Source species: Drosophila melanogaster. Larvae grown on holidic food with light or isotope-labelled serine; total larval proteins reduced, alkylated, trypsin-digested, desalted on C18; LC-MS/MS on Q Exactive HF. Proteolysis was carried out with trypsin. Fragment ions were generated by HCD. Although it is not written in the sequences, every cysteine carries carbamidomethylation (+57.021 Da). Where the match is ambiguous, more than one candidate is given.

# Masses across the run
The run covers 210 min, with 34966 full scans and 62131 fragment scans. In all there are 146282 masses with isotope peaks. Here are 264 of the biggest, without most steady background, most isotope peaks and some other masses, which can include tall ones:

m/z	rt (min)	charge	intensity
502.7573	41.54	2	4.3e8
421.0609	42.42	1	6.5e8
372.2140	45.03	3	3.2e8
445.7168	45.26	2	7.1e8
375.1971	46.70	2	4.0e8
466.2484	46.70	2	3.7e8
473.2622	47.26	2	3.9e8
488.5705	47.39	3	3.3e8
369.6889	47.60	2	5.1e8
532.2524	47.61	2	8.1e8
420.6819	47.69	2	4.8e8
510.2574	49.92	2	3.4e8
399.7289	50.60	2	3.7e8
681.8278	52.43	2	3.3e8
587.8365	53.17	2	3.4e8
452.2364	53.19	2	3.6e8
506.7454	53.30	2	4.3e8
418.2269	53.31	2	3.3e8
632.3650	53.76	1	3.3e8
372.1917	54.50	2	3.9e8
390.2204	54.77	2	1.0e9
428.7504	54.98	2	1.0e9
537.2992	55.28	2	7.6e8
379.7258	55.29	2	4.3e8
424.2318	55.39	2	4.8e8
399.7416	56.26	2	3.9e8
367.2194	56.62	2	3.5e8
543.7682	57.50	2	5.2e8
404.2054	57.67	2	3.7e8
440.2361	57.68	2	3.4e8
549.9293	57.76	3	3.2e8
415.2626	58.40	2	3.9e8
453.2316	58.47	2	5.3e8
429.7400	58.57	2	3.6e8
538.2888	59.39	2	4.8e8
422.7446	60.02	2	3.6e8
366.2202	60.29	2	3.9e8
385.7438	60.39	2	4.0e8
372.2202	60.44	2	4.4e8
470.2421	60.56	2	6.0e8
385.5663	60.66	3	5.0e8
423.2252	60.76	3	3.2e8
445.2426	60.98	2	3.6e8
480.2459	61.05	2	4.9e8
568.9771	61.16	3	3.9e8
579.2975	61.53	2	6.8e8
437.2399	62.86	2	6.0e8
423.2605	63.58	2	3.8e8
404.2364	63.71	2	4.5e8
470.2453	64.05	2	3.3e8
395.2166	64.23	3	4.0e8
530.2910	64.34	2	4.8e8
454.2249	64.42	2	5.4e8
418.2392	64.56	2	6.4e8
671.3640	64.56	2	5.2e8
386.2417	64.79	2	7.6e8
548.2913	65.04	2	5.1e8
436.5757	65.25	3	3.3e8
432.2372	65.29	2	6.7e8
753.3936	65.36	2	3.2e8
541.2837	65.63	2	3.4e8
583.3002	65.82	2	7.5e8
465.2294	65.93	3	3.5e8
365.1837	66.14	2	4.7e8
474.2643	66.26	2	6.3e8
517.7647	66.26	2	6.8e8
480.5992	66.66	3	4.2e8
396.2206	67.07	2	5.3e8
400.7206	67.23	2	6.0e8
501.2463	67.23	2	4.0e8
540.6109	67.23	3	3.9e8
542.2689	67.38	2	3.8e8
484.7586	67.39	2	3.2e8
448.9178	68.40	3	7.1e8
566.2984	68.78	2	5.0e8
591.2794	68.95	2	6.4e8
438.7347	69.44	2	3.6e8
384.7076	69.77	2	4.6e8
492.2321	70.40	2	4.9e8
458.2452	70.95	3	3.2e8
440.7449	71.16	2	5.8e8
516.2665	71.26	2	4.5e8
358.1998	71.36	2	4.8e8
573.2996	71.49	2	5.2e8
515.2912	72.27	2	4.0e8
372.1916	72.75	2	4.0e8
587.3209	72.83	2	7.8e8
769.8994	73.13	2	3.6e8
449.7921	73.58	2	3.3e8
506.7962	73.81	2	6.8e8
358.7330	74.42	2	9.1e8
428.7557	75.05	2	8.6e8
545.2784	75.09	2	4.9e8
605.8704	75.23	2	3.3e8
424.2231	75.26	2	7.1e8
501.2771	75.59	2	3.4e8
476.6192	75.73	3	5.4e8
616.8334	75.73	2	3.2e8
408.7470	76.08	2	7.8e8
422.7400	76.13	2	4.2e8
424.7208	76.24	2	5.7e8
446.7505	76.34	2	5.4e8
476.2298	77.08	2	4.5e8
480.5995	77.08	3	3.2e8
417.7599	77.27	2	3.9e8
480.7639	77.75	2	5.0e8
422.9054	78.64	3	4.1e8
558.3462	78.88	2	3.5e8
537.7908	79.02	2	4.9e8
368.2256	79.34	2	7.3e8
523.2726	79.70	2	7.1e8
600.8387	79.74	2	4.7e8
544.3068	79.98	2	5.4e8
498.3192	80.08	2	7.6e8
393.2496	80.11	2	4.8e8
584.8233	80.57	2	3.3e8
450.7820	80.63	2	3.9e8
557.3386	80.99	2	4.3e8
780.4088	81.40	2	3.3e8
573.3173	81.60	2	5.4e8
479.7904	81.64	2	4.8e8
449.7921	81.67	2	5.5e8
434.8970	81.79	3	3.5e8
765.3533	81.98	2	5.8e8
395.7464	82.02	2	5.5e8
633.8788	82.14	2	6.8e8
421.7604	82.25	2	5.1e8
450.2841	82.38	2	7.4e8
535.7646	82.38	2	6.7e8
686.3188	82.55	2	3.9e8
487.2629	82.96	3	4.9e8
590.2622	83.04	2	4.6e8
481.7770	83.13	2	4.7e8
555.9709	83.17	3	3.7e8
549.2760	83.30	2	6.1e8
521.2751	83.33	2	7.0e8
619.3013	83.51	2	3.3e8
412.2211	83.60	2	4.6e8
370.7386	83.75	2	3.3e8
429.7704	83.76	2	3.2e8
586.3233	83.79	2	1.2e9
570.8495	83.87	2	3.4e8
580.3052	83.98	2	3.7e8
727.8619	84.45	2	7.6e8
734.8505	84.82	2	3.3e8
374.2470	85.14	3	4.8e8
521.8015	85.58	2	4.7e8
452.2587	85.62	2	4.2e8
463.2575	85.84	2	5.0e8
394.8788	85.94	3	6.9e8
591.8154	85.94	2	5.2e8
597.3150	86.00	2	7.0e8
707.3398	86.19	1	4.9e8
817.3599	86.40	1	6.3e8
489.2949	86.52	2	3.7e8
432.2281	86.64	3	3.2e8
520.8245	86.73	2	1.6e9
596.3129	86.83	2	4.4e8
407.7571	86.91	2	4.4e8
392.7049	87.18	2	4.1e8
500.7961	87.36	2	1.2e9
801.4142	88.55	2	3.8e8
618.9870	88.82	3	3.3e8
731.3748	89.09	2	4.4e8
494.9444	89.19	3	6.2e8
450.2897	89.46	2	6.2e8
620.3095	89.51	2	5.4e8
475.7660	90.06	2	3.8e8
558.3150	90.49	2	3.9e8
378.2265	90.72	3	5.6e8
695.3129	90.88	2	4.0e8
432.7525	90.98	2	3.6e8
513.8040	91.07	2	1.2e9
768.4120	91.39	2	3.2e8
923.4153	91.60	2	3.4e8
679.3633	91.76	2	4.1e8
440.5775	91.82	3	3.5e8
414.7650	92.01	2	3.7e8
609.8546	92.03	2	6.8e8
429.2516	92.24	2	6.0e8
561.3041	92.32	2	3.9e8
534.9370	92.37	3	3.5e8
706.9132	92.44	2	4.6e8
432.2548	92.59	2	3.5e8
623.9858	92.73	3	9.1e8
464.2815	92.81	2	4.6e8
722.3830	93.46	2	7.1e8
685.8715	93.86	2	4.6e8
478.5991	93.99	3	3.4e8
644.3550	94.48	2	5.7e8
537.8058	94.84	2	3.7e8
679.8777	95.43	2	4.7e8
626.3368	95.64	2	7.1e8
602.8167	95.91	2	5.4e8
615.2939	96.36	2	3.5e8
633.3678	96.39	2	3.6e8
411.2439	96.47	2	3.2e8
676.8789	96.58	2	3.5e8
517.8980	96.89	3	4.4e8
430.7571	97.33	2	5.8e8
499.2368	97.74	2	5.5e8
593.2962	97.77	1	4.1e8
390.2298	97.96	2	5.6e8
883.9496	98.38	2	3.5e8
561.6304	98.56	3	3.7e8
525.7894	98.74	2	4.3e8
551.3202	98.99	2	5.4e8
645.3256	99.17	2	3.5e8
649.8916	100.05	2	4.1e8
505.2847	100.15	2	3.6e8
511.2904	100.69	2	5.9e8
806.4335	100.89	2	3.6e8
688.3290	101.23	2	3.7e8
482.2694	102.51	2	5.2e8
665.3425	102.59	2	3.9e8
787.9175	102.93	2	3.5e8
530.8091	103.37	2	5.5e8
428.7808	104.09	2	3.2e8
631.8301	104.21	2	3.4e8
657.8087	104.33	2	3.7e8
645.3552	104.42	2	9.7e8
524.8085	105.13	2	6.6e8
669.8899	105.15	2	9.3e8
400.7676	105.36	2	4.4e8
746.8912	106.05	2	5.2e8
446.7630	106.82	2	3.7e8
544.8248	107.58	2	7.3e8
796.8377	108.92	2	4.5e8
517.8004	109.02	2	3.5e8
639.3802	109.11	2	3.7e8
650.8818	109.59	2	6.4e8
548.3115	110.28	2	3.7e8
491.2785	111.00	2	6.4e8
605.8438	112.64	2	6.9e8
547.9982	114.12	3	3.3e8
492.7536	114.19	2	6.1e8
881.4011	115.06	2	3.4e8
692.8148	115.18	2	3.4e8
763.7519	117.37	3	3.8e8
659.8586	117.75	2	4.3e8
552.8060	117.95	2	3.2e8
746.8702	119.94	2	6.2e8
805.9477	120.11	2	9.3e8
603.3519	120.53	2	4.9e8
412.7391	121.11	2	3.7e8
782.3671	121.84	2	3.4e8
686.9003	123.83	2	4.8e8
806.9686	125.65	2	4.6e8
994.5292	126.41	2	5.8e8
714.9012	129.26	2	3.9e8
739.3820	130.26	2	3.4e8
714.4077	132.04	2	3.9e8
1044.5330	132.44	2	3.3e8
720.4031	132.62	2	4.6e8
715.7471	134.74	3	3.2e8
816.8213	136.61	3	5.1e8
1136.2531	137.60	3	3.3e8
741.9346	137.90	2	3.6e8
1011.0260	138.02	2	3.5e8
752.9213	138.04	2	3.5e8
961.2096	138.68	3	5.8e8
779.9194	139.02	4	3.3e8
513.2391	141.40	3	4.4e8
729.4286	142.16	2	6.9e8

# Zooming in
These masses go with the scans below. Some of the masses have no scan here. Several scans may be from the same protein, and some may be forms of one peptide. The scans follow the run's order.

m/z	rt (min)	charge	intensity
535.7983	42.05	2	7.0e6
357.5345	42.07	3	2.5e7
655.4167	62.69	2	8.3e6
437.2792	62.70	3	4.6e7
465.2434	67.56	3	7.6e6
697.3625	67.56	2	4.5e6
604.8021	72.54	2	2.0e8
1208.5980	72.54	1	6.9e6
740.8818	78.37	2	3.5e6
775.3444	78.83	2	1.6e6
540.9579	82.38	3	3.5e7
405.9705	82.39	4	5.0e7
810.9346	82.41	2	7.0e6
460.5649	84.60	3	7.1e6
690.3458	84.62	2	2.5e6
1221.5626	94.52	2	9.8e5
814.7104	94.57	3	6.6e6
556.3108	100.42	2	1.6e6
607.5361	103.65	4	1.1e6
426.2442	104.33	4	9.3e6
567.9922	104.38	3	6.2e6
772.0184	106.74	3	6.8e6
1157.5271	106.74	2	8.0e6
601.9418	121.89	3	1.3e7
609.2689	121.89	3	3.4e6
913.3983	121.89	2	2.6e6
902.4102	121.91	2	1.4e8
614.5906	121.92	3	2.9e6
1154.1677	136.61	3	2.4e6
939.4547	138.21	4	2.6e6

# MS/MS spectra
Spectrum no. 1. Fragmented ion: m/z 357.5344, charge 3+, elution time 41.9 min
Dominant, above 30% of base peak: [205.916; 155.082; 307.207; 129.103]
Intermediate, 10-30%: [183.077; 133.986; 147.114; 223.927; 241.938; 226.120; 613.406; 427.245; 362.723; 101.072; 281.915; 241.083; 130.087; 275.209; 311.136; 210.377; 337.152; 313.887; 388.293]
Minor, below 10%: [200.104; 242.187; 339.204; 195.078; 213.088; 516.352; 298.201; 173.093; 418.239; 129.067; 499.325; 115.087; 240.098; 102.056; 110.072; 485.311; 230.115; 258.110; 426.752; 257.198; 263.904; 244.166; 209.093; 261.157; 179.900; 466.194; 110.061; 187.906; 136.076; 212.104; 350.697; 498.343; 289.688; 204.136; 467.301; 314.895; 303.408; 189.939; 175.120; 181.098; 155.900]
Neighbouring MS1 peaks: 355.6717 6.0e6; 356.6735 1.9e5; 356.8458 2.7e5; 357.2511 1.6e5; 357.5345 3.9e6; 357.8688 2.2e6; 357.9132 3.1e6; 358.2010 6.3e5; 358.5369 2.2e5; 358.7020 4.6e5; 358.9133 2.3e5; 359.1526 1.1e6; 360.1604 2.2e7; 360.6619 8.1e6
Peaks accounted for: 147.11: y1+ +K | 275.21: y2+ +K | 388.29: y3+ +I | 516.35: y4+ +Q | 613.41: y5+ +P | 307.21: y5++ | 129.10: y1-H2O+ | 130.09: y1-NH3+ | 257.20: y2-H2O+ | 498.34: y4-H2O+ | 499.33: y4-NH3+ | 362.72: y6-H2O++ | 426.75: y7-H2O++ | 427.25: y7-NH3++ | 183.08: b2-H2O+ | 311.14: b3-H2O+ | 102.06: a1+ | 173.09: a2+ | 339.20: internal-PQI | 467.30: internal-PQIK | 101.07: Q immonium
Best candidate: EAQEPQIKK
Reliability: 0.98

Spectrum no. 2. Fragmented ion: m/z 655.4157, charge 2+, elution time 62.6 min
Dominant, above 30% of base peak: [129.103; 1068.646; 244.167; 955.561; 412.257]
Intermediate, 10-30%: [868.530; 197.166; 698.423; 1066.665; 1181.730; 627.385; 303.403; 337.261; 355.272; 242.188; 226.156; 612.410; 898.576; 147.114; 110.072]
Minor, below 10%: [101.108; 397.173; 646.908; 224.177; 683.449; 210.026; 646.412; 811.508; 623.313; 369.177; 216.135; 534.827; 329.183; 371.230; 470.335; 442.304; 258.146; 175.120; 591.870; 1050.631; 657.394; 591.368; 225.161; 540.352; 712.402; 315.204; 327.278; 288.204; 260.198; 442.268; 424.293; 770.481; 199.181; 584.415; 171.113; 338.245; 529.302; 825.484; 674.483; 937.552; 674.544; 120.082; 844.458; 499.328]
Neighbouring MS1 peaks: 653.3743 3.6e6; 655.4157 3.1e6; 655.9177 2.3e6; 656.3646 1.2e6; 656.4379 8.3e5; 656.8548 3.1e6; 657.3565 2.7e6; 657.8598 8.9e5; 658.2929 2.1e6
Peaks accounted for: 147.11: y1+ +K | 244.17: y2+ +P | 315.20: y3+ +A | 412.26: y4+ +P | 540.35: y5+ +K | 627.39: y6+ +S | 698.42: y7+ +A | 811.51: y8+ +L | 868.53: y9+ +G | 955.56: y10+ +S | 1068.65: y11+ +L | 534.83: y11++ | 1181.73: y12+ +L | 591.37: y12++ | 242.19: b2+ +KL | 355.27: b3+ +L | 442.30: b4+ +S | 499.33: b5+ +G | 612.41: b6+ +L | 683.45: b7+ +A | 770.48: b8+ +S | 898.58: b9+ +K | 1066.67: b11+ +PA | 129.10: y1-H2O+ | 226.16: y2-H2O+ | 937.55: y10-H2O+ | 1050.63: y11-H2O+ | 224.18: b2-H2O+ | 225.16: b2-NH3+ | 337.26: b3-H2O+ | 338.25: b3-NH3+ | 424.29: b4-H2O+ | 101.11: a1+ | 327.28: a3+ | 584.42: a6+ | 646.41: prec-H2O++ | 646.91: prec-NH3++ | 171.11: internal-GL | 216.14: internal-SK | 258.15: internal-LSG | 329.18: internal-SGLA | 371.23: internal-LLSG | 591.87: y12++ isotope
Best candidate: KLLSGLASKPAPK
Reliability: 0.99

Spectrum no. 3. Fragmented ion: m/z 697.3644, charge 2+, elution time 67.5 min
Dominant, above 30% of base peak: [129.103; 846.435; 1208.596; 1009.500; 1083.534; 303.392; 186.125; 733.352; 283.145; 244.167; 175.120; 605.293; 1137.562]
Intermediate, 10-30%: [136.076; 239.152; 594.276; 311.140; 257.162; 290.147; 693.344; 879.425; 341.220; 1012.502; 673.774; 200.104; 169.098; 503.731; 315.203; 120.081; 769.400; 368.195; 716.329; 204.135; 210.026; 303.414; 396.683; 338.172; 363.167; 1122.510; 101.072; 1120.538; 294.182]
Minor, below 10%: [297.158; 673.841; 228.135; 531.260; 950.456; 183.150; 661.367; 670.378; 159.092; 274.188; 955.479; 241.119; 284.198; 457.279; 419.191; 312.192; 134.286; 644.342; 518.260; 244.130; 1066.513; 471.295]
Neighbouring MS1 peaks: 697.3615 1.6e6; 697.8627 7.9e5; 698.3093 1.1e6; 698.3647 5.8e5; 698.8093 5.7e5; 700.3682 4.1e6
Peaks accounted for: 175.12: y1+ +R | 290.15: y2+ +D | 419.19: y3+ +E | 518.26: y4+ +V | 605.29: y5+ +S | 733.35: y6+ +Q | 846.44: y7+ +L | 1009.50: y8+ +Y | 1137.56: y9+ +Q | 1208.60: y10+ +A | 186.13: b2+ +GK | 257.16: b3+ +A | 661.37: b6+ +QYL | 716.33: y6-NH3+ | 1120.54: y9-NH3+ | 169.10: b2-NH3+ | 239.15: b3-H2O+ | 368.20: b4-NH3+ | 531.26: b5-NH3+ | 644.34: b6-NH3+ | 200.10: internal-AQ | 363.17: internal-AQY | 101.07: Q immonium | 136.08: Y immonium
Best candidate: GKAQYLQSVEDR
Reliability: 0.90

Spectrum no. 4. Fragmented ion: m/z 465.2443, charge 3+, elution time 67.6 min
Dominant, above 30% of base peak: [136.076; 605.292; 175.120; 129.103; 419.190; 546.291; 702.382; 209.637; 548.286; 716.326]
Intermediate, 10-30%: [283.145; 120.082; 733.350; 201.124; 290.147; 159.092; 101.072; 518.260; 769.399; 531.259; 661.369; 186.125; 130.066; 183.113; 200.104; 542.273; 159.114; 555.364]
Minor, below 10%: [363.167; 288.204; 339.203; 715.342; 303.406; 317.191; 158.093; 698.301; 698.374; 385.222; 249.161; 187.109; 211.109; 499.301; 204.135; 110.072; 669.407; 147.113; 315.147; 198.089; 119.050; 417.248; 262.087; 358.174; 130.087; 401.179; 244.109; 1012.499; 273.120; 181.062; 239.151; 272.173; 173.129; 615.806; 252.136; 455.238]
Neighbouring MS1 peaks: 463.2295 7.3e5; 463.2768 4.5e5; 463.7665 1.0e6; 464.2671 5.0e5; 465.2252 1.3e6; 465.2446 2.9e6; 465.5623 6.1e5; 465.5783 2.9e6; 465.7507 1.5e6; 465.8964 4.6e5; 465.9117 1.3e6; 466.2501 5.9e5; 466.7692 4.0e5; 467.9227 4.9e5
The same neutral mass as scan 3, in a different charge state and at about the same time. Shared peaks include that scan's b2+, b6+, y1+, y2+, y3+, y4+, y5+ and y6+.
Peaks accounted for: 175.12: y1+ +R | 290.15: y2+ +D | 419.19: y3+ +E | 518.26: y4+ +V | 605.29: y5+ +S | 733.35: y6+ +Q | 186.13: b2+ +GK | 385.22: b4+ +AQ | 548.29: b5+ +Y | 661.37: b6+ +L | 158.09: y1-NH3+ | 273.12: y2-NH3+ | 401.18: y3-H2O+ | 715.34: y6-H2O+ | 716.33: y6-NH3+ | 358.17: y6-H2O++ | 239.15: b3-H2O+ | 531.26: b5-NH3+ | 159.11: internal-SV-CO | 187.11: internal-SV | 200.10: internal-AQ | 363.17: internal-AQY | 101.07: Q immonium | 136.08: Y immonium
Best candidate: GKAQYLQSVEDR
Reliability: 0.99

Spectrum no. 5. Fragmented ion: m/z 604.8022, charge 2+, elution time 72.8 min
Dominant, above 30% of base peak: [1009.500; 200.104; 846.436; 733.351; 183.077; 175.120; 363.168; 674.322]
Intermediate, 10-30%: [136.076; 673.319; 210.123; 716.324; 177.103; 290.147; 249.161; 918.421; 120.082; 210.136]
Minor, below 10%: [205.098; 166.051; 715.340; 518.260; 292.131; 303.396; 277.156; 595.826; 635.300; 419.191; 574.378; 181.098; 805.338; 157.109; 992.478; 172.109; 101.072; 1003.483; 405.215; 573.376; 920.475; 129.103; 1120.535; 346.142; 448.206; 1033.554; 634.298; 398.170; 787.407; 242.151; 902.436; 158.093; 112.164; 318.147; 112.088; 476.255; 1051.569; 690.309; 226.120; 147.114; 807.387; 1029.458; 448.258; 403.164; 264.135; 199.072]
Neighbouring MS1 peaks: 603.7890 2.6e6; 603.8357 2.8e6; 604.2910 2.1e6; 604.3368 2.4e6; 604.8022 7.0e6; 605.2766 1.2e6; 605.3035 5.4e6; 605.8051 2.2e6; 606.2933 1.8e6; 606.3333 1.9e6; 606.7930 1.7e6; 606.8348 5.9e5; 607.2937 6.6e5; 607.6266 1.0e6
Relative to scan 4, the neutral mass is about 185.12 Da lighter. Shared peaks include that scan's y1+, y2+, y3+, y4+ and y6+. Moved by the same mass: scan 4's b4+ to 200.10 (b2+ here), b5+ to 363.17 (b3+ here), b6+ to 476.26 (b4+ here).
Peaks accounted for: 175.12: y1+ +R | 290.15: y2+ +D | 419.19: y3+ +E | 518.26: y4+ +V | 733.35: y6+ +QS | 846.44: y7+ +L | 1009.50: y8+ +Y | 200.10: b2+ +AQ | 363.17: b3+ +Y | 476.26: b4+ +L | 157.11: y1-H2O+ | 158.09: y1-NH3+ | 715.34: y6-H2O+ | 716.32: y6-NH3+ | 992.48: y8-NH3+ | 1120.54: y9-NH3+ | 183.08: b2-NH3+ | 346.14: b3-NH3+ | 674.32: b6-NH3+ | 902.44: b8-NH3+ | 172.11: a2+ | 448.26: a4+ | 242.15: internal-LQ | 249.16: internal-YL-CO | 264.14: internal-QY-CO | 277.16: internal-YL | 292.13: internal-QY | 405.22: internal-QYL | 101.07: Q immonium | 112.09: R-NH3 immonium | 136.08: Y immonium
Best candidate: AQYLQSVEDR
Reliability: 0.99

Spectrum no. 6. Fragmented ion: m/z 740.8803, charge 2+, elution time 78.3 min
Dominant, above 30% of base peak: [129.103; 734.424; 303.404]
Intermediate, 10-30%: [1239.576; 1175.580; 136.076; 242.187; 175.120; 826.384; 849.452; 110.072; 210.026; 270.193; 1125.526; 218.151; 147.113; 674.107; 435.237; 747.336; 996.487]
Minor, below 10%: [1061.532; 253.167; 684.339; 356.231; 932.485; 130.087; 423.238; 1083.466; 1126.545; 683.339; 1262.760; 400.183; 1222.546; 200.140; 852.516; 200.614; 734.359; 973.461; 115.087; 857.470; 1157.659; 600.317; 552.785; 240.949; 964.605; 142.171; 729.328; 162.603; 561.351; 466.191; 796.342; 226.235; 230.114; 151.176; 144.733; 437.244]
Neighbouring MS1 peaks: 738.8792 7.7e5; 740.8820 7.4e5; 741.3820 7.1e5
Peaks accounted for: 175.12: y1+ +R | 423.24: y3+ +TF | 734.42: y6+ +PTL | 849.45: y7+ +D | 996.49: y8+ +M(ox) | 1125.53: y9+ +E | 1239.58: y10+ +N | 684.34: y11++ +K | 242.19: b2+ +IK | 356.23: b3+ +N | 747.34: b6+ +EM(ox)D | 932.49: y8-CH4SO+ | 1061.53: y9-CH4SO+ | 1175.58: y10-CH4SO+ | 1222.55: y10-NH3+ | 683.34: b6-CH4SO+ | 729.33: b6-H2O+ | 826.38: b7-H2O+
Best candidate: IKNEM(ox)DPTLTFR
Reliability: 0.99

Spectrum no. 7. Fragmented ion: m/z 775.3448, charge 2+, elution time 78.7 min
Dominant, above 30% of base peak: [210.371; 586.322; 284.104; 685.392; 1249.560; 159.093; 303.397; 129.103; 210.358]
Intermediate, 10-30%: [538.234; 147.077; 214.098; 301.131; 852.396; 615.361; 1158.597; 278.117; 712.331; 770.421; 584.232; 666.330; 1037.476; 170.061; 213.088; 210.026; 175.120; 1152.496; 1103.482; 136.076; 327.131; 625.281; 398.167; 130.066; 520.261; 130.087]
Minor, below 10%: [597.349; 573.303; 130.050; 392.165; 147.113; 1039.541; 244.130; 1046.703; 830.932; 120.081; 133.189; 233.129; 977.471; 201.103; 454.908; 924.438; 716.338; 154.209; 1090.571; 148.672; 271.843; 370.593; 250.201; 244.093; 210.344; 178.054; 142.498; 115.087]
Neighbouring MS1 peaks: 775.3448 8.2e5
Peaks accounted for: 147.08: y1+ +Q | 278.12: y2+ +M | 538.23: y4+ +PY | 666.33: y5+ +K | 852.40: y7+ +GE | 1037.48: y9+ +NA | 1152.50: y10+ +D | 1249.56: y11+ +P | 625.28: y11++ | 301.13: b2+ +WN | 130.05: y1-NH3+ | 284.10: b2-NH3+ | 327.13: internal-NPD | 392.17: internal-PYM | 398.17: internal-PDNA | 520.26: internal-KPYM | 584.23: internal-PDNAGE | 136.08: Y immonium | 159.09: W immonium
Best candidate: WNPDNAGEKPYMQ
Reliability: 0.99

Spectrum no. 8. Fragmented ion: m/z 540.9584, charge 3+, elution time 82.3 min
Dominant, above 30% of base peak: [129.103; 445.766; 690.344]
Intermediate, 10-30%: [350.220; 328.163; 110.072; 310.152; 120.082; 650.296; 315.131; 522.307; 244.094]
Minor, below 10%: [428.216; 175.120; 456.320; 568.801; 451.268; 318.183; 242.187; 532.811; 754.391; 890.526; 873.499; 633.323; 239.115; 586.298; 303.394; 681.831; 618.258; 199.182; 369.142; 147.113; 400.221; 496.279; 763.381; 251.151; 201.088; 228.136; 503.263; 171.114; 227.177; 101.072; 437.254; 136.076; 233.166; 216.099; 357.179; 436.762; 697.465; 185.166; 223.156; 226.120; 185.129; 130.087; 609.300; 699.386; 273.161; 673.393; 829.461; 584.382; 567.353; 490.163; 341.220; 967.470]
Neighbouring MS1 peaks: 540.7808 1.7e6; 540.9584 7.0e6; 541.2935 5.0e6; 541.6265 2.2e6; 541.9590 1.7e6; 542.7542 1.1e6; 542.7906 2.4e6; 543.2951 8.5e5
Against scan 6, this peptide measures about 140.11 Da heavier. The peaks in common include that scan's b2+ and y1+. Moved by the same mass, divided by the ion's charge: that scan's y11++ to 754.39 (y12++ here).
Peaks accounted for: 175.12: y1+ +R | 890.53: y7+ | 445.77: y7++ | 568.80: y9++ +MD | 633.32: y10++ +E | 690.34: y11++ +N | 754.39: y12++ +K | 503.26: y12+++ | 242.19: b2+ +IK | 873.50: y7-NH3+ | 436.76: y7-H2O++ | 437.25: y7-NH3++ | 681.83: y11-NH3++ | 490.16: internal-NEMD | 120.08: F immonium
Best candidate: IKNEMDPTLTFRR
Reliability: 0.99

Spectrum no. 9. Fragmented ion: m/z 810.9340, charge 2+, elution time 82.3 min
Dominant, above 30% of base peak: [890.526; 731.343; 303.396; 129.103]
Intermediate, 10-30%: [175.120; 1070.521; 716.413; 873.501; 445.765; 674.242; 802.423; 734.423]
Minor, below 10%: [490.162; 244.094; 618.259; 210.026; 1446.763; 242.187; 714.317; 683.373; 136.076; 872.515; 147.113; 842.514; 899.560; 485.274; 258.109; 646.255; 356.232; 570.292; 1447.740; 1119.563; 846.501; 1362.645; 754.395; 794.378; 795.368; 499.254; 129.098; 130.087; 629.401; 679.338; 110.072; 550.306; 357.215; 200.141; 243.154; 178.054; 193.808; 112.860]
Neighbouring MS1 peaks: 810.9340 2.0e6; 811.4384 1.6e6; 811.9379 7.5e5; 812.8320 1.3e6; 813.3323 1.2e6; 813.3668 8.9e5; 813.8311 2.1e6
The same neutral mass as scan 8, at another charge and at about the same time. Shared peaks include scan 8's b2+, y1+, y7+, y7++ and y12++.
Peaks accounted for: 175.12: y1+ +R | 890.53: y7+ | 445.77: y7++ | 754.40: y12++ | 242.19: b2+ +IK | 356.23: b3+ +N | 485.27: b4+ +E | 731.34: b6+ +MD | 872.52: y7-H2O+ | 873.50: y7-NH3+ | 1119.56: y9-NH3+ | 1362.65: y11-NH3+ | 714.32: b6-NH3+ | 802.42: prec-NH3++ | 244.09: internal-NE | 490.16: internal-NEMD | 716.41: internal-PTLTFR
Best candidate: IKNEMDPTLTFRR
Reliability: 0.99

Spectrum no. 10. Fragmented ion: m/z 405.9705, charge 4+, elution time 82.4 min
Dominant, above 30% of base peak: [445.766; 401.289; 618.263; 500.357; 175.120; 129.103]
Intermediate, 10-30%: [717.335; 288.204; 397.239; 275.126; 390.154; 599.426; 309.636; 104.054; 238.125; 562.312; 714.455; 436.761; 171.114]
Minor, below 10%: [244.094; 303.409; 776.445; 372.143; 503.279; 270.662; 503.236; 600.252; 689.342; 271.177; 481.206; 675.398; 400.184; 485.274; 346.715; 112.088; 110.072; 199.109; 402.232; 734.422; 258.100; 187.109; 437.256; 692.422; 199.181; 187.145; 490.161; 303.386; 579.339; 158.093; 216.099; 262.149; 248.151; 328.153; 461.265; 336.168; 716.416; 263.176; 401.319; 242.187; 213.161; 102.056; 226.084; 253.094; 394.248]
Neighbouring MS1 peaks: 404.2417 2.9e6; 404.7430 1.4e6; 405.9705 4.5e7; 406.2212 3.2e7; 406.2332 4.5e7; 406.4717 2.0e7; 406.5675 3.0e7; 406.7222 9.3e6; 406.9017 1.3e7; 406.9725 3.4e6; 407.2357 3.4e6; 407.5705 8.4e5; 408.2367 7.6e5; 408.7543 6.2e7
The same neutral mass as scan 8, in a different charge state and at about the same time. Recurring here: scan 8's b2+, y1+ and y7++.
Peaks accounted for: 175.12: y1+ +R | 579.34: y4+ +TFR | 692.42: y5+ +L | 346.72: y5++ | 397.24: y6++ +T | 445.77: y7++ +P | 503.28: y8++ +D | 242.19: b2+ +IK | 485.27: b4+ +NE | 158.09: y1-NH3+ | 461.27: y3-NH3+ | 562.31: y4-NH3+ | 675.40: y5-NH3+ | 776.45: y6-NH3+ | 436.76: y7-H2O++ | 437.26: y7-NH3++ | 490.16: internal-NEMD | 716.42: internal-PTLTFR | 102.06: E immonium | 104.05: M immonium | 112.09: R-NH3 immonium
Best candidate: IKNEMDPTLTFRR
Reliability: 0.99
Likely co-fragmented peptide: HHDIDVVLIR (3+, m/z 406.23): 275.13: b2+ | 288.20: y2+ | 390.15: b3+ | 401.29: y3+ | 500.36: y4+ | 503.24: b4+ | 599.43: y5+ | 618.26: b5+ | 714.46: y6+ | 717.34: b6+

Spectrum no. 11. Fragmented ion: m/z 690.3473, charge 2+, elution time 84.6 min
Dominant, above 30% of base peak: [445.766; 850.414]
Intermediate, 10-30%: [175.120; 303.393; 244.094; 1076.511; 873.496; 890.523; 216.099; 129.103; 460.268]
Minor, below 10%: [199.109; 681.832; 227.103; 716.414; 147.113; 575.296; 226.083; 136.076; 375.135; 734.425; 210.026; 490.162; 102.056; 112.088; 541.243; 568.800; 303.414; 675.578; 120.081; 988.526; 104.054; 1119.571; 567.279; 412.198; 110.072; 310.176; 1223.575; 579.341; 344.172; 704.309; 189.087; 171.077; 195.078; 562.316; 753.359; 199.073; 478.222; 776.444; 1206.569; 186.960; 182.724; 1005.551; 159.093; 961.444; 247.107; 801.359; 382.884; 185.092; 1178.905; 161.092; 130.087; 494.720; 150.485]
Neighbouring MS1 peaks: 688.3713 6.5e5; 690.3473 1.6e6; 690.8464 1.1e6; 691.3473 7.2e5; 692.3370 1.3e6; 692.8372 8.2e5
Against scan 10, the neutral mass is about 241.17 Da lighter. Shared peaks include that scan's y1+, y4+ and y7++. Shifted by that mass: scan 10's b4+ to 244.09 (b2+ here).
Peaks accounted for: 175.12: y1+ +R | 579.34: y4+ +TFR | 890.52: y7+ +PTL | 445.77: y7++ | 1005.55: y8+ +D | 568.80: y9++ +M | 244.09: b2+ +NE | 375.14: b3+ +M | 490.16: b4+ +D | 562.32: y4-NH3+ | 776.44: y6-NH3+ | 873.50: y7-NH3+ | 988.53: y8-NH3+ | 1119.57: y9-NH3+ | 226.08: b2-H2O+ | 216.10: a2+ | 681.83: prec-NH3++ | 199.11: internal-PT | 716.41: internal-PTLTFR | 102.06: E immonium | 104.05: M immonium | 112.09: R-NH3 immonium | 120.08: F immonium
Best candidate: NEMDPTLTFRR
Reliability: 0.98

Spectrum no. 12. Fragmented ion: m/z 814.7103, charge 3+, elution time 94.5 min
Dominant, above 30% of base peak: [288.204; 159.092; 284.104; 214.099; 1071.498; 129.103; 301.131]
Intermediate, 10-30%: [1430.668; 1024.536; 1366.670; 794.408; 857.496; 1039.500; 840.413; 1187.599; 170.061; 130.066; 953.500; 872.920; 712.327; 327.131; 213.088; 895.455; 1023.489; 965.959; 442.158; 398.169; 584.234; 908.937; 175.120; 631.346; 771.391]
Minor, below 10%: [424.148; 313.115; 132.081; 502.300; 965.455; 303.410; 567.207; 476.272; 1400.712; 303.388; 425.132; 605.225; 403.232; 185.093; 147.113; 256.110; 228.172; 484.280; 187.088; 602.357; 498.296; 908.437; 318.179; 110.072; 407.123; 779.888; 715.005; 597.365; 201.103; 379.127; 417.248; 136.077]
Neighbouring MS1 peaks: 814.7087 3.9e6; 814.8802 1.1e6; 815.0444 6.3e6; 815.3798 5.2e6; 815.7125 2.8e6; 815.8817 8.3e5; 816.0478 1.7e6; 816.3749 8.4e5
Against scan 7, the neutral mass is about 892.43 Da heavier. Shared peaks include scan 7's b2+. Shifted by that mass, divided by the ion's charge: that scan's y4+ to 1430.67 (y11+ here), y11++ to 1071.50 (y18++ here).
Peaks accounted for: 175.12: y1+ +R | 288.20: y2+ +L | 403.23: y3+ +D | 502.30: y4+ +V | 631.35: y5+ +E | 794.41: y6+ +Y | 895.46: y7+ +T | 1430.67: y11+ | 779.89: y12++ +K | 872.92: y14++ +GE | 908.44: y15++ +A | 965.46: y16++ +N | 1071.50: y18++ +PD | 301.13: b2+ +WN | 1366.67: y11-CH4SO+ | 1039.50: y18-CH4SO++ | 284.10: b2-NH3+ | 185.09: internal-PD-CO | 213.09: internal-PD | 327.13: internal-NPD | 398.17: internal-PDNA | 584.23: internal-PDNAGE | 136.08: Y immonium | 159.09: W immonium | 908.94: y15++ isotope | 965.96: y16++ isotope
Best candidate: WNPDNAGEKPYM(ox)QTYEVDLR
Reliability: 0.99

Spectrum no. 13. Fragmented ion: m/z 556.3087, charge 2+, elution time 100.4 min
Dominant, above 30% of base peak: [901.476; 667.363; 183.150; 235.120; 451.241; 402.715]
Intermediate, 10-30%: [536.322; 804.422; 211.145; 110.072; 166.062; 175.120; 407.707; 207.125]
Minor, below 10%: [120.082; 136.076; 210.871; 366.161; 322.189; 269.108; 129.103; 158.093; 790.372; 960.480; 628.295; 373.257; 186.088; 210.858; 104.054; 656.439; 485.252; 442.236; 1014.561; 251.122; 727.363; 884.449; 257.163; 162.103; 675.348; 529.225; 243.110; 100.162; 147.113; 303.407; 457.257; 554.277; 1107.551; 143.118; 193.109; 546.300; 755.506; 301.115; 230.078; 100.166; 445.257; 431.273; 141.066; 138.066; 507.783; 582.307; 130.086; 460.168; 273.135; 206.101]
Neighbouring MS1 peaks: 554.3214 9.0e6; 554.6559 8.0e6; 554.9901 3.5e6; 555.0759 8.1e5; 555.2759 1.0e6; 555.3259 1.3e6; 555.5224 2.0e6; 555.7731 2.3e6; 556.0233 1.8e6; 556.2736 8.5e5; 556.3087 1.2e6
Peaks accounted for: 175.12: y1+ +R | 373.26: y3+ +VV | 536.32: y4+ +Y | 667.36: y5+ +M | 804.42: y6+ +H | 402.72: y6++ | 901.48: y7+ +P | 451.24: y7++ | 1014.56: y8+ +L | 507.78: y8++ | 211.15: b2+ +PL | 445.26: b4+ +PH | 158.09: y1-NH3+ | 257.16: y2-NH3+ | 884.45: y7-NH3+ | 183.15: a2+ | 207.13: internal-PH-CO | 235.12: internal-PH | 269.11: internal-HM | 366.16: internal-PHM | 529.23: internal-PHMY | 628.30: internal-PHMYV | 727.36: internal-PHMYVV | 104.05: M immonium | 110.07: H immonium | 136.08: Y immonium
Best candidate: PLPHMYVVR
Reliability: 0.99

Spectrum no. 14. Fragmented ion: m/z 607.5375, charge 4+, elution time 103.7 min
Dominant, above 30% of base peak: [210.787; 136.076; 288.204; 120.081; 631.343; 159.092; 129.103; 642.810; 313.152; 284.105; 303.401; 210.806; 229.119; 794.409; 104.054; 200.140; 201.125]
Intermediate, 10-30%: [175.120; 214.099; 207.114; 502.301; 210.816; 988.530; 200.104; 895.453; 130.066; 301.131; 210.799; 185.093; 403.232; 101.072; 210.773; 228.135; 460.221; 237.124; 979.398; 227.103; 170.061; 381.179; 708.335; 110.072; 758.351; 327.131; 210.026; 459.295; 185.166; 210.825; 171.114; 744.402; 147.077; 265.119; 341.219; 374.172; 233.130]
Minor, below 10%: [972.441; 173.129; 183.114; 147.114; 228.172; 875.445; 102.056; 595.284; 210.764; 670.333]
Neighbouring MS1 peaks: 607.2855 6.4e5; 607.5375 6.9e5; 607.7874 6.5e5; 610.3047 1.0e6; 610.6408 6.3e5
Peaks accounted for: 175.12: y1+ +R | 288.20: y2+ +L | 403.23: y3+ +D | 502.30: y4+ +V | 631.34: y5+ +E | 794.41: y6+ +Y | 895.45: y7+ +T | 301.13: b2+ +WN | 284.11: b2-NH3+ | 327.13: internal-NPD | 101.07: Q immonium | 102.06: E immonium | 104.05: M immonium | 136.08: Y immonium | 159.09: W immonium
Best candidate: WNPDNAGEKPYMQTYEVDLR isolated at M+1
Reliability: 0.85
Also possible: anything else [0.15]

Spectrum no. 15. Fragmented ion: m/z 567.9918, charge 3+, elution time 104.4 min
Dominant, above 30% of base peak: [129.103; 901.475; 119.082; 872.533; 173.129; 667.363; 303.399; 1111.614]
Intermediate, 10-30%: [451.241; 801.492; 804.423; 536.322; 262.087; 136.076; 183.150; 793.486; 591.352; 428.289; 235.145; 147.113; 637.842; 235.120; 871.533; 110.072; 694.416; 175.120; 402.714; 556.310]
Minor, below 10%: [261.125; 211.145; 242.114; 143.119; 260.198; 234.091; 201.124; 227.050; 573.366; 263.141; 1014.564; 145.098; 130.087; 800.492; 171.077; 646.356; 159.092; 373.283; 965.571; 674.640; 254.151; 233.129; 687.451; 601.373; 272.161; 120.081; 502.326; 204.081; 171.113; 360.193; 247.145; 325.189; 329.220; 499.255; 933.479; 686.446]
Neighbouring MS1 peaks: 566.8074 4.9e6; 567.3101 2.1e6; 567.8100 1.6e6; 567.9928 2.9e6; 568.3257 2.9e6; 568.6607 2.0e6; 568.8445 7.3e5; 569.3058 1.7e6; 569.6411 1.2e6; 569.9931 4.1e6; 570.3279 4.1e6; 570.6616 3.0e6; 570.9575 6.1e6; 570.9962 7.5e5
Relative to scan 13, this peptide measures about 590.35 Da heavier. The peaks in common include that scan's y1+, y4+, y5+, y6+, y6++, y7+, y7++ and y8+. Shifted by that mass: scan 13's b2+ to 801.49 (b7+ here).
Peaks accounted for: 175.12: y1+ +R | 536.32: y4+ +YVV | 667.36: y5+ +M | 804.42: y6+ +H | 402.71: y6++ | 901.48: y7+ +P | 451.24: y7++ | 1014.56: y8+ +L | 1111.61: y9+ +P | 556.31: y9++ | 637.84: y10++ +Y | 201.12: b2+ +SL | 329.22: b3+ +K | 428.29: b4+ +V | 591.35: b5+ +Y | 801.49: b7+ +PL | 173.13: a2+ | 183.15: internal-PL-CO | 211.15: internal-PL | 233.13: internal-YP-CO | 235.12: internal-PH | 235.15: internal-VY-CO | 261.13: internal-YP | 263.14: internal-VY | 360.19: internal-VYP | 110.07: H immonium | 136.08: Y immonium
Best candidate: SLKVYPLPHMYVVR
Reliability: 0.99
Likely co-fragmented peptide: TCANLAEILK (2+, m/z 566.81): 147.11: y1+ | 260.20: y2+ | 262.09: b2+ | 373.28: y3+ | 502.33: y4+ | 573.37: y5+ | 686.45: y6+ | 800.49: y7+ | 871.53: y8+

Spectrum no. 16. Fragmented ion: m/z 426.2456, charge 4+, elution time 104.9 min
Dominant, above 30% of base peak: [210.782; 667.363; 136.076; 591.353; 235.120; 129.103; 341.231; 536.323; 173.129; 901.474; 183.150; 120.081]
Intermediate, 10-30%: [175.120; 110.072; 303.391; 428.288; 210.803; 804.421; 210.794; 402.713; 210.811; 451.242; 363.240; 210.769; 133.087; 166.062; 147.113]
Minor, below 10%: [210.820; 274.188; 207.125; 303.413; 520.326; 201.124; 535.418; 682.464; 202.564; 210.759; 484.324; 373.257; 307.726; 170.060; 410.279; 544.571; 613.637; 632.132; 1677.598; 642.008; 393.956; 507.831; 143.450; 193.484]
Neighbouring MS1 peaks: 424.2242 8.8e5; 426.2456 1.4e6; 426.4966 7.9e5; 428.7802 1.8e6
The same neutral mass as scan 15, in a different charge state and at about the same time. The peaks in common include that scan's b5+, y1+, y4+, y5+, y6+, y6++, y7+ and y7++.
Peaks accounted for: 175.12: y1+ +R | 274.19: y2+ +V | 373.26: y3+ +V | 536.32: y4+ +Y | 667.36: y5+ +M | 804.42: y6+ +H | 402.71: y6++ | 901.47: y7+ +P | 451.24: y7++ | 201.12: b2+ +SL | 428.29: b4+ +KV | 591.35: b5+ +Y | 410.28: b4-H2O+ | 173.13: a2+ | 207.13: internal-PH-CO | 235.12: internal-PH | 110.07: H immonium | 136.08: Y immonium
Best candidate: SLKVYPLPHMYVVR
Reliability: 0.99

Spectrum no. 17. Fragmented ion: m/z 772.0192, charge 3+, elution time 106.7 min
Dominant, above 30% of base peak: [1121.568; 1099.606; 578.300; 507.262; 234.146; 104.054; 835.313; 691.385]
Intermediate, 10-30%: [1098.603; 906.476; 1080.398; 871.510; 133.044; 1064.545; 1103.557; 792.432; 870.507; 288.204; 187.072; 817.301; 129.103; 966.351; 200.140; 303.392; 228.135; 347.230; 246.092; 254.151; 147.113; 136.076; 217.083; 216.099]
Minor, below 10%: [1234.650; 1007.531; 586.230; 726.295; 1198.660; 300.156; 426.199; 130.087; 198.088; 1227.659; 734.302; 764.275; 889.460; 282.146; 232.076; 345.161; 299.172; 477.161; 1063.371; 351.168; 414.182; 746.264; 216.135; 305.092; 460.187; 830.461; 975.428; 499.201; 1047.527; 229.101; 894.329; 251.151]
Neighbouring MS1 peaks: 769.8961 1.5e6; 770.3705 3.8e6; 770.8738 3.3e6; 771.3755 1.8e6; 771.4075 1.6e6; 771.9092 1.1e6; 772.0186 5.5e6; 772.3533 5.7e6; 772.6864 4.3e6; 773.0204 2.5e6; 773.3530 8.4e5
Peaks accounted for: 147.11: y1+ +K | 234.15: y2+ +S | 347.23: y3+ +I | 507.26: y4+ +C | 578.30: y5+ +A | 691.39: y6+ +L | 792.43: y7+ +T | 906.48: y8+ +N | 1007.53: y9+ +T | 1064.55: y10+ +G | 1121.57: y11+ +G | 1234.65: y12+ +I | 187.07: b2+ +EG | 300.16: b3+ +I | 460.19: b4+ +C | 764.28: b7+ +GSC | 835.31: b8+ +A | 966.35: b9+ +M | 1080.40: b10+ +N | 129.10: y1-H2O+ | 130.09: y1-NH3+ | 216.14: y2-H2O+ | 1047.53: y10-NH3+ | 1103.56: y11-H2O+ | 282.15: b3-H2O+ | 499.20: b5-H2O+ | 586.23: b6-H2O+ | 746.26: b7-H2O+ | 817.30: b8-H2O+ | 1063.37: b10-NH3+ | 198.09: internal-TN-H2O | 200.14: internal-NI-CO | 216.10: internal-TN | 228.14: internal-NI | 232.08: internal-CA | 246.09: internal-MN | 305.09: internal-CGS | 345.16: internal-LAC | 477.16: internal-CAMN | 104.05: M immonium | 133.04: C(cam) immonium
Best candidate: EGICGSCAMNIGGTNTLACISK
Reliability: 0.99

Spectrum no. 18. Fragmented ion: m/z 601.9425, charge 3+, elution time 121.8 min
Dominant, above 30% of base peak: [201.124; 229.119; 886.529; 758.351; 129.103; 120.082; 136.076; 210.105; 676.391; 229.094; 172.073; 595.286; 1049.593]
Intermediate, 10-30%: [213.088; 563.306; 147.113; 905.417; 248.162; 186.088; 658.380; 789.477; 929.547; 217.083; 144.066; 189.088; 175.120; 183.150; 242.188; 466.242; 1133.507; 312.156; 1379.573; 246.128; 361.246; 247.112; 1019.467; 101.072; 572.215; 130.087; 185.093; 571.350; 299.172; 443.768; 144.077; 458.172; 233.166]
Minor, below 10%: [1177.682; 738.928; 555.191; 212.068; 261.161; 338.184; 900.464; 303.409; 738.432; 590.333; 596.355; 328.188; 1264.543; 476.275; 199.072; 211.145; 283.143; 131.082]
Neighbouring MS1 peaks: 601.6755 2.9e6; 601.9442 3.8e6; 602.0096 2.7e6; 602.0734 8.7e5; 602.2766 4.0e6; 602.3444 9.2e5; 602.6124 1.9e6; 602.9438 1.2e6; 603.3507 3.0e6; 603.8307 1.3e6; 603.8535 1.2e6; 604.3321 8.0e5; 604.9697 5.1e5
Peaks accounted for: 175.12: y1+ +R | 338.18: y2+ +Y | 466.24: y3+ +Q | 595.29: y4+ +E | 758.35: y5+ +Y | 905.42: y6+ +F | 1019.47: y7+ +N | 1133.51: y8+ +N | 1264.54: y9+ +M | 1379.57: y10+ +D | 229.12: b2+ +DL | 328.19: b3+ +V | 201.12: a2+ | 312.16: internal-VPD | 458.17: internal-PDMN | 572.22: internal-PDMNN | 101.07: Q immonium | 120.08: F immonium | 136.08: Y immonium
Best candidate: DLVPDMNNFYEQYR
Reliability: 0.99
Likely co-fragmented peptide: NGGVGQLKYPLLSDLTK (3+, m/z 601.68): 147.11: y1+ | 172.07: b2+ | 229.09: b3+ | 248.16: y2+ | 361.25: y3+ | 476.28: y4+ | 563.31: y5+ | 676.39: y6+ | 789.48: y7+ | 886.53: y8+ | 1049.59: y9+ | 1177.68: y10+

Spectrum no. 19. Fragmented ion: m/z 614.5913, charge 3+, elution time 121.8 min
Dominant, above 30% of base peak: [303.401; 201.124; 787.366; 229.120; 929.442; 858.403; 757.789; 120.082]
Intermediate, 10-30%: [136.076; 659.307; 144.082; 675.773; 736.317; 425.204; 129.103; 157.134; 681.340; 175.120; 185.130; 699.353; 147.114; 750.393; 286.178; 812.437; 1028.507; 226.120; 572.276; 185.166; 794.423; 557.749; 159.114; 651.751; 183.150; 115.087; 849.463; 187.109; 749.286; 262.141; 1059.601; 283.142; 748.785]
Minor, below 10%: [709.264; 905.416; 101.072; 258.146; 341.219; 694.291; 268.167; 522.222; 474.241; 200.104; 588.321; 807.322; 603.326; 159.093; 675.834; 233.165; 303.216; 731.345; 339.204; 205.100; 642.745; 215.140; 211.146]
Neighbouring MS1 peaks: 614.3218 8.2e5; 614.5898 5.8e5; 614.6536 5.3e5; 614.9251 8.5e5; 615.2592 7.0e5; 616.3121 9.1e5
Peaks accounted for: 175.12: y1+ +R | 905.42: y6+ | 757.79: y11++ | 807.32: y12++ +V | 229.12: b2+ +DL | 709.26: b6+ | 748.79: y11-H2O++ | 749.29: y11-NH3++ | 201.12: a2+ | 101.07: Q immonium | 120.08: F immonium | 136.08: Y immonium
Best candidate: DLVPDMNNFYEQYR and a calcium ion in place of two protons (+37.947 Da), position not fixed by the fragments
Reliability: 0.40
Also possible: anything else [0.60]

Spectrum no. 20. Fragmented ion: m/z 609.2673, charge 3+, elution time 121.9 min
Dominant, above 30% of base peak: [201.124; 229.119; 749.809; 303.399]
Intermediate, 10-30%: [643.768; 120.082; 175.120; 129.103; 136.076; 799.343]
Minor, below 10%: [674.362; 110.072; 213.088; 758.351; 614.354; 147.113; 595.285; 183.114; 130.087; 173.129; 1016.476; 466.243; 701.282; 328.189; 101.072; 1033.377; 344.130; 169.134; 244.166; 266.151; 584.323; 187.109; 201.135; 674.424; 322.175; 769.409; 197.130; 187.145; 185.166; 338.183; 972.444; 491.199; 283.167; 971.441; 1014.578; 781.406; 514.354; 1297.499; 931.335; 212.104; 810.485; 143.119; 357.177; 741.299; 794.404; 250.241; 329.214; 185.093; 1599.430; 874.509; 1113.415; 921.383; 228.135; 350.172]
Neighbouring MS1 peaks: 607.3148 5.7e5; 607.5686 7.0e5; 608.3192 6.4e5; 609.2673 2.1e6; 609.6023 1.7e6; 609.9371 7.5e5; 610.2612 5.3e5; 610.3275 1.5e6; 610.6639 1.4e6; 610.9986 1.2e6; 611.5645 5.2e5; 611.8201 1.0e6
Relative to scan 18, this peptide measures about 21.97 Da heavier. Recurring here: scan 18's b2+, b3+, y1+, y2+, y3+, y4+ and y5+.
Peaks accounted for: 175.12: y1+ +R | 338.18: y2+ +Y | 466.24: y3+ +Q | 595.29: y4+ +E | 758.35: y5+ +Y | 701.28: y10++ | 749.81: y11++ +P | 799.34: y12++ +V | 229.12: b2+ +DL | 328.19: b3+ +V | 921.38: b8+ | 741.30: y11-NH3++ | 201.12: a2+ | 169.13: internal-VP-CO | 197.13: internal-VP | 101.07: Q immonium | 120.08: F immonium | 136.08: Y immonium
Best candidate: DLVPDMNNFYEQYR and a sodium ion in place of a proton (+21.982 Da), position not fixed by the fragments
Reliability: 0.90

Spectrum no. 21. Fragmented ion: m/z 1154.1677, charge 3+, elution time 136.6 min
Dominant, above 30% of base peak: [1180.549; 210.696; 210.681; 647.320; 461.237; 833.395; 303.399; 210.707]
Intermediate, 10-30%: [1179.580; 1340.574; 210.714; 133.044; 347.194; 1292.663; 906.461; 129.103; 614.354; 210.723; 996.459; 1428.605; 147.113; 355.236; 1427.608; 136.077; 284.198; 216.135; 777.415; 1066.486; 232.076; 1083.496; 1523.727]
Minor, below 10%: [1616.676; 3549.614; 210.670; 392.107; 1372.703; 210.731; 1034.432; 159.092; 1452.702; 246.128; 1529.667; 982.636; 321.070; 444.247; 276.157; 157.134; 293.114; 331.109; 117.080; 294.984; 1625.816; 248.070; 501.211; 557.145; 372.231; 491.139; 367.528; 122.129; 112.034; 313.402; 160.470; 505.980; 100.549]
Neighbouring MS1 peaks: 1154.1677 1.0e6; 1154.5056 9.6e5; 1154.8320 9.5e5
Peaks accounted for: 147.11: y1+ +K | 276.16: y2+ +E | 347.19: y3+ +A | 461.24: y4+ +N | 647.32: y5+ +W | 833.40: y6+ +W | 996.46: y7+ +Y | 1083.50: y8+ +S | 1180.55: y9+ +P | 1340.57: y10+ +C | 1427.61: y11+ +S | 216.14: b2+ +SK | 444.25: b4+ +LD | 614.35: b6+ +GL | 777.42: b7+ +Y | 906.46: b8+ +E | 1066.49: b9+ +C | 1179.58: b10+ +I | 1292.66: b11+ +L | 1452.70: b12+ +C | 1523.73: b13+ +A | 129.10: y1-H2O+ | 232.08: internal-CA | 248.07: internal-CS | 293.11: internal-YE | 321.07: internal-CC | 392.11: internal-CAC | 501.21: internal-WNAE | 133.04: C(cam) immonium | 136.08: Y immonium | 159.09: W immonium | 1428.61: y11+ isotope
Best candidate: SKLDGLYECILCACCSTSCPSYWWNAEK isolated at M+2
Reliability: 0.99

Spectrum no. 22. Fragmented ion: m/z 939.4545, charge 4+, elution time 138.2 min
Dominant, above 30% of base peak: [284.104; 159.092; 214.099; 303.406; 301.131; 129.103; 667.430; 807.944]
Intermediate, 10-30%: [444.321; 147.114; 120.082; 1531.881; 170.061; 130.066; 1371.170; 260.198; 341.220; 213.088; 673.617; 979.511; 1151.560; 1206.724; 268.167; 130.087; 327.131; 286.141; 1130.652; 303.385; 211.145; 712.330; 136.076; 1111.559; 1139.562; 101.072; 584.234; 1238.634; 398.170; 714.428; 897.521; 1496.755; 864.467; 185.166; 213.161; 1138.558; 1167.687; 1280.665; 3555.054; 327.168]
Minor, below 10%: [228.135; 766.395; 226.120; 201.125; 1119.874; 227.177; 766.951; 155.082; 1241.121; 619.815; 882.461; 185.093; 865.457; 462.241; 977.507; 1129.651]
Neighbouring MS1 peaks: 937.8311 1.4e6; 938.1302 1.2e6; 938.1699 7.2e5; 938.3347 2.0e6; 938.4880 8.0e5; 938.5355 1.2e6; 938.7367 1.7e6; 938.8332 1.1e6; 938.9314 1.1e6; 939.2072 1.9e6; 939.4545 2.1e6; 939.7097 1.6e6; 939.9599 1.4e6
Peaks accounted for: 147.11: y1+ +K | 260.20: y2+ +I | 444.32: y4+ +AL | 807.94: y14++ | 865.46: y15++ +D | 979.51: y17++ +EV | 1111.56: y19++ +TY | 1241.12: y21++ +MQ | 1371.17: y23++ +PY | 1151.56: y30+++ | 301.13: b2+ +WN | 129.10: y1-H2O+ | 130.09: y1-NH3+ | 284.10: b2-NH3+ | 327.13: internal-NPD | 398.17: internal-PDNA | 584.23: internal-PDNAGE | 101.07: Q immonium | 136.08: Y immonium | 159.09: W immonium
Best candidate: WNPDNAGEKPYMQTYEVDLRECGPMVLDALIK isolated at M+2
Reliability: 0.75
Also possible: WNPDN(deam)AGEKPYMQTYEVDLRECGPMVLDALIK isolated at M+1 [0.10]
Deamidation and a 13C precursor both add about 1 Da.

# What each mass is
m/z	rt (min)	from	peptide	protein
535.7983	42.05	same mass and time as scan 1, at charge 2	EAQEPQIKK	SdhB
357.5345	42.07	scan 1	EAQEPQIKK	SdhB
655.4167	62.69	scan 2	KLLSGLASKPAPK	SdhB
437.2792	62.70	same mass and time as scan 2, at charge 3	KLLSGLASKPAPK	SdhB
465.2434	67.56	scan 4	GKAQYLQSVEDR	SdhB
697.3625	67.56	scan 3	GKAQYLQSVEDR	SdhB
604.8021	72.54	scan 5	AQYLQSVEDR	SdhB
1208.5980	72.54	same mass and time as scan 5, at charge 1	AQYLQSVEDR	SdhB
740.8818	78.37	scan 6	IKNEM(ox)DPTLTFR	SdhB
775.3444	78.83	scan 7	WNPDNAGEKPYMQ	SdhB
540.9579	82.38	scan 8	IKNEMDPTLTFRR	SdhB
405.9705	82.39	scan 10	IKNEMDPTLTFRR	SdhB
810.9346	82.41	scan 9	IKNEMDPTLTFRR	SdhB
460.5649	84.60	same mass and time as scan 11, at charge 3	NEMDPTLTFRR	SdhB
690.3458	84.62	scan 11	NEMDPTLTFRR	SdhB
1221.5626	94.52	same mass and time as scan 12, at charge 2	WNPDNAGEKPYM(ox)QTYEVDLR	SdhB
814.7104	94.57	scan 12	WNPDNAGEKPYM(ox)QTYEVDLR	SdhB
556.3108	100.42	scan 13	PLPHMYVVR	SdhB
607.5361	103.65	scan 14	WNPDNAGEKPYMQTYEVDLR isolated at M+1	SdhB
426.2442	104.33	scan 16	SLKVYPLPHMYVVR	SdhB
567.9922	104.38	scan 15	SLKVYPLPHMYVVR	SdhB
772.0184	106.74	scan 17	EGICGSCAMNIGGTNTLACISK	SdhB
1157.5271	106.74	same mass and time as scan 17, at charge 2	EGICGSCAMNIGGTNTLACISK	SdhB
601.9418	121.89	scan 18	DLVPDMNNFYEQYR	SdhB
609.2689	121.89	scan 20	DLVPDMNNFYEQYR plus a sodium ion in place of a proton (+21.982 Da), site not determined	SdhB
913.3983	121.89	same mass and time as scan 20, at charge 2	DLVPDMNNFYEQYR with a sodium ion in place of a proton (+21.982 Da); the site is not settled	SdhB
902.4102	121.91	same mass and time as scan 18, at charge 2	DLVPDMNNFYEQYR	SdhB
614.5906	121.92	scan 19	DLVPDMNNFYEQYR + a calcium ion in place of two protons (+37.947 Da) (site open) (only a guess)	SdhB, if the peptide is right
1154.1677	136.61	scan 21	SKLDGLYECILCACCSTSCPSYWWNAEK isolated at M+2	SdhB
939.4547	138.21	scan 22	WNPDNAGEKPYMQTYEVDLRECGPMVLDALIK isolated at M+2 (uncertain)	SdhB

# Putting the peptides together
- Scans 1, 2, 3, 4, 5, 6, 7, 8, 9, 10, 11, 12, 13, 14, 15, 16, 17, 18, 20, 21 and 22: 15 peptides of Succinate dehydrogenase [ubiquinone] iron-sulfur subunit, mitochondrial (SdhB, P21914). These scans cover residues 40-48, 54-98, 102-123, 131-158, 175-214 and 277-289 of its 297 residues. Scan 19 may belong here too.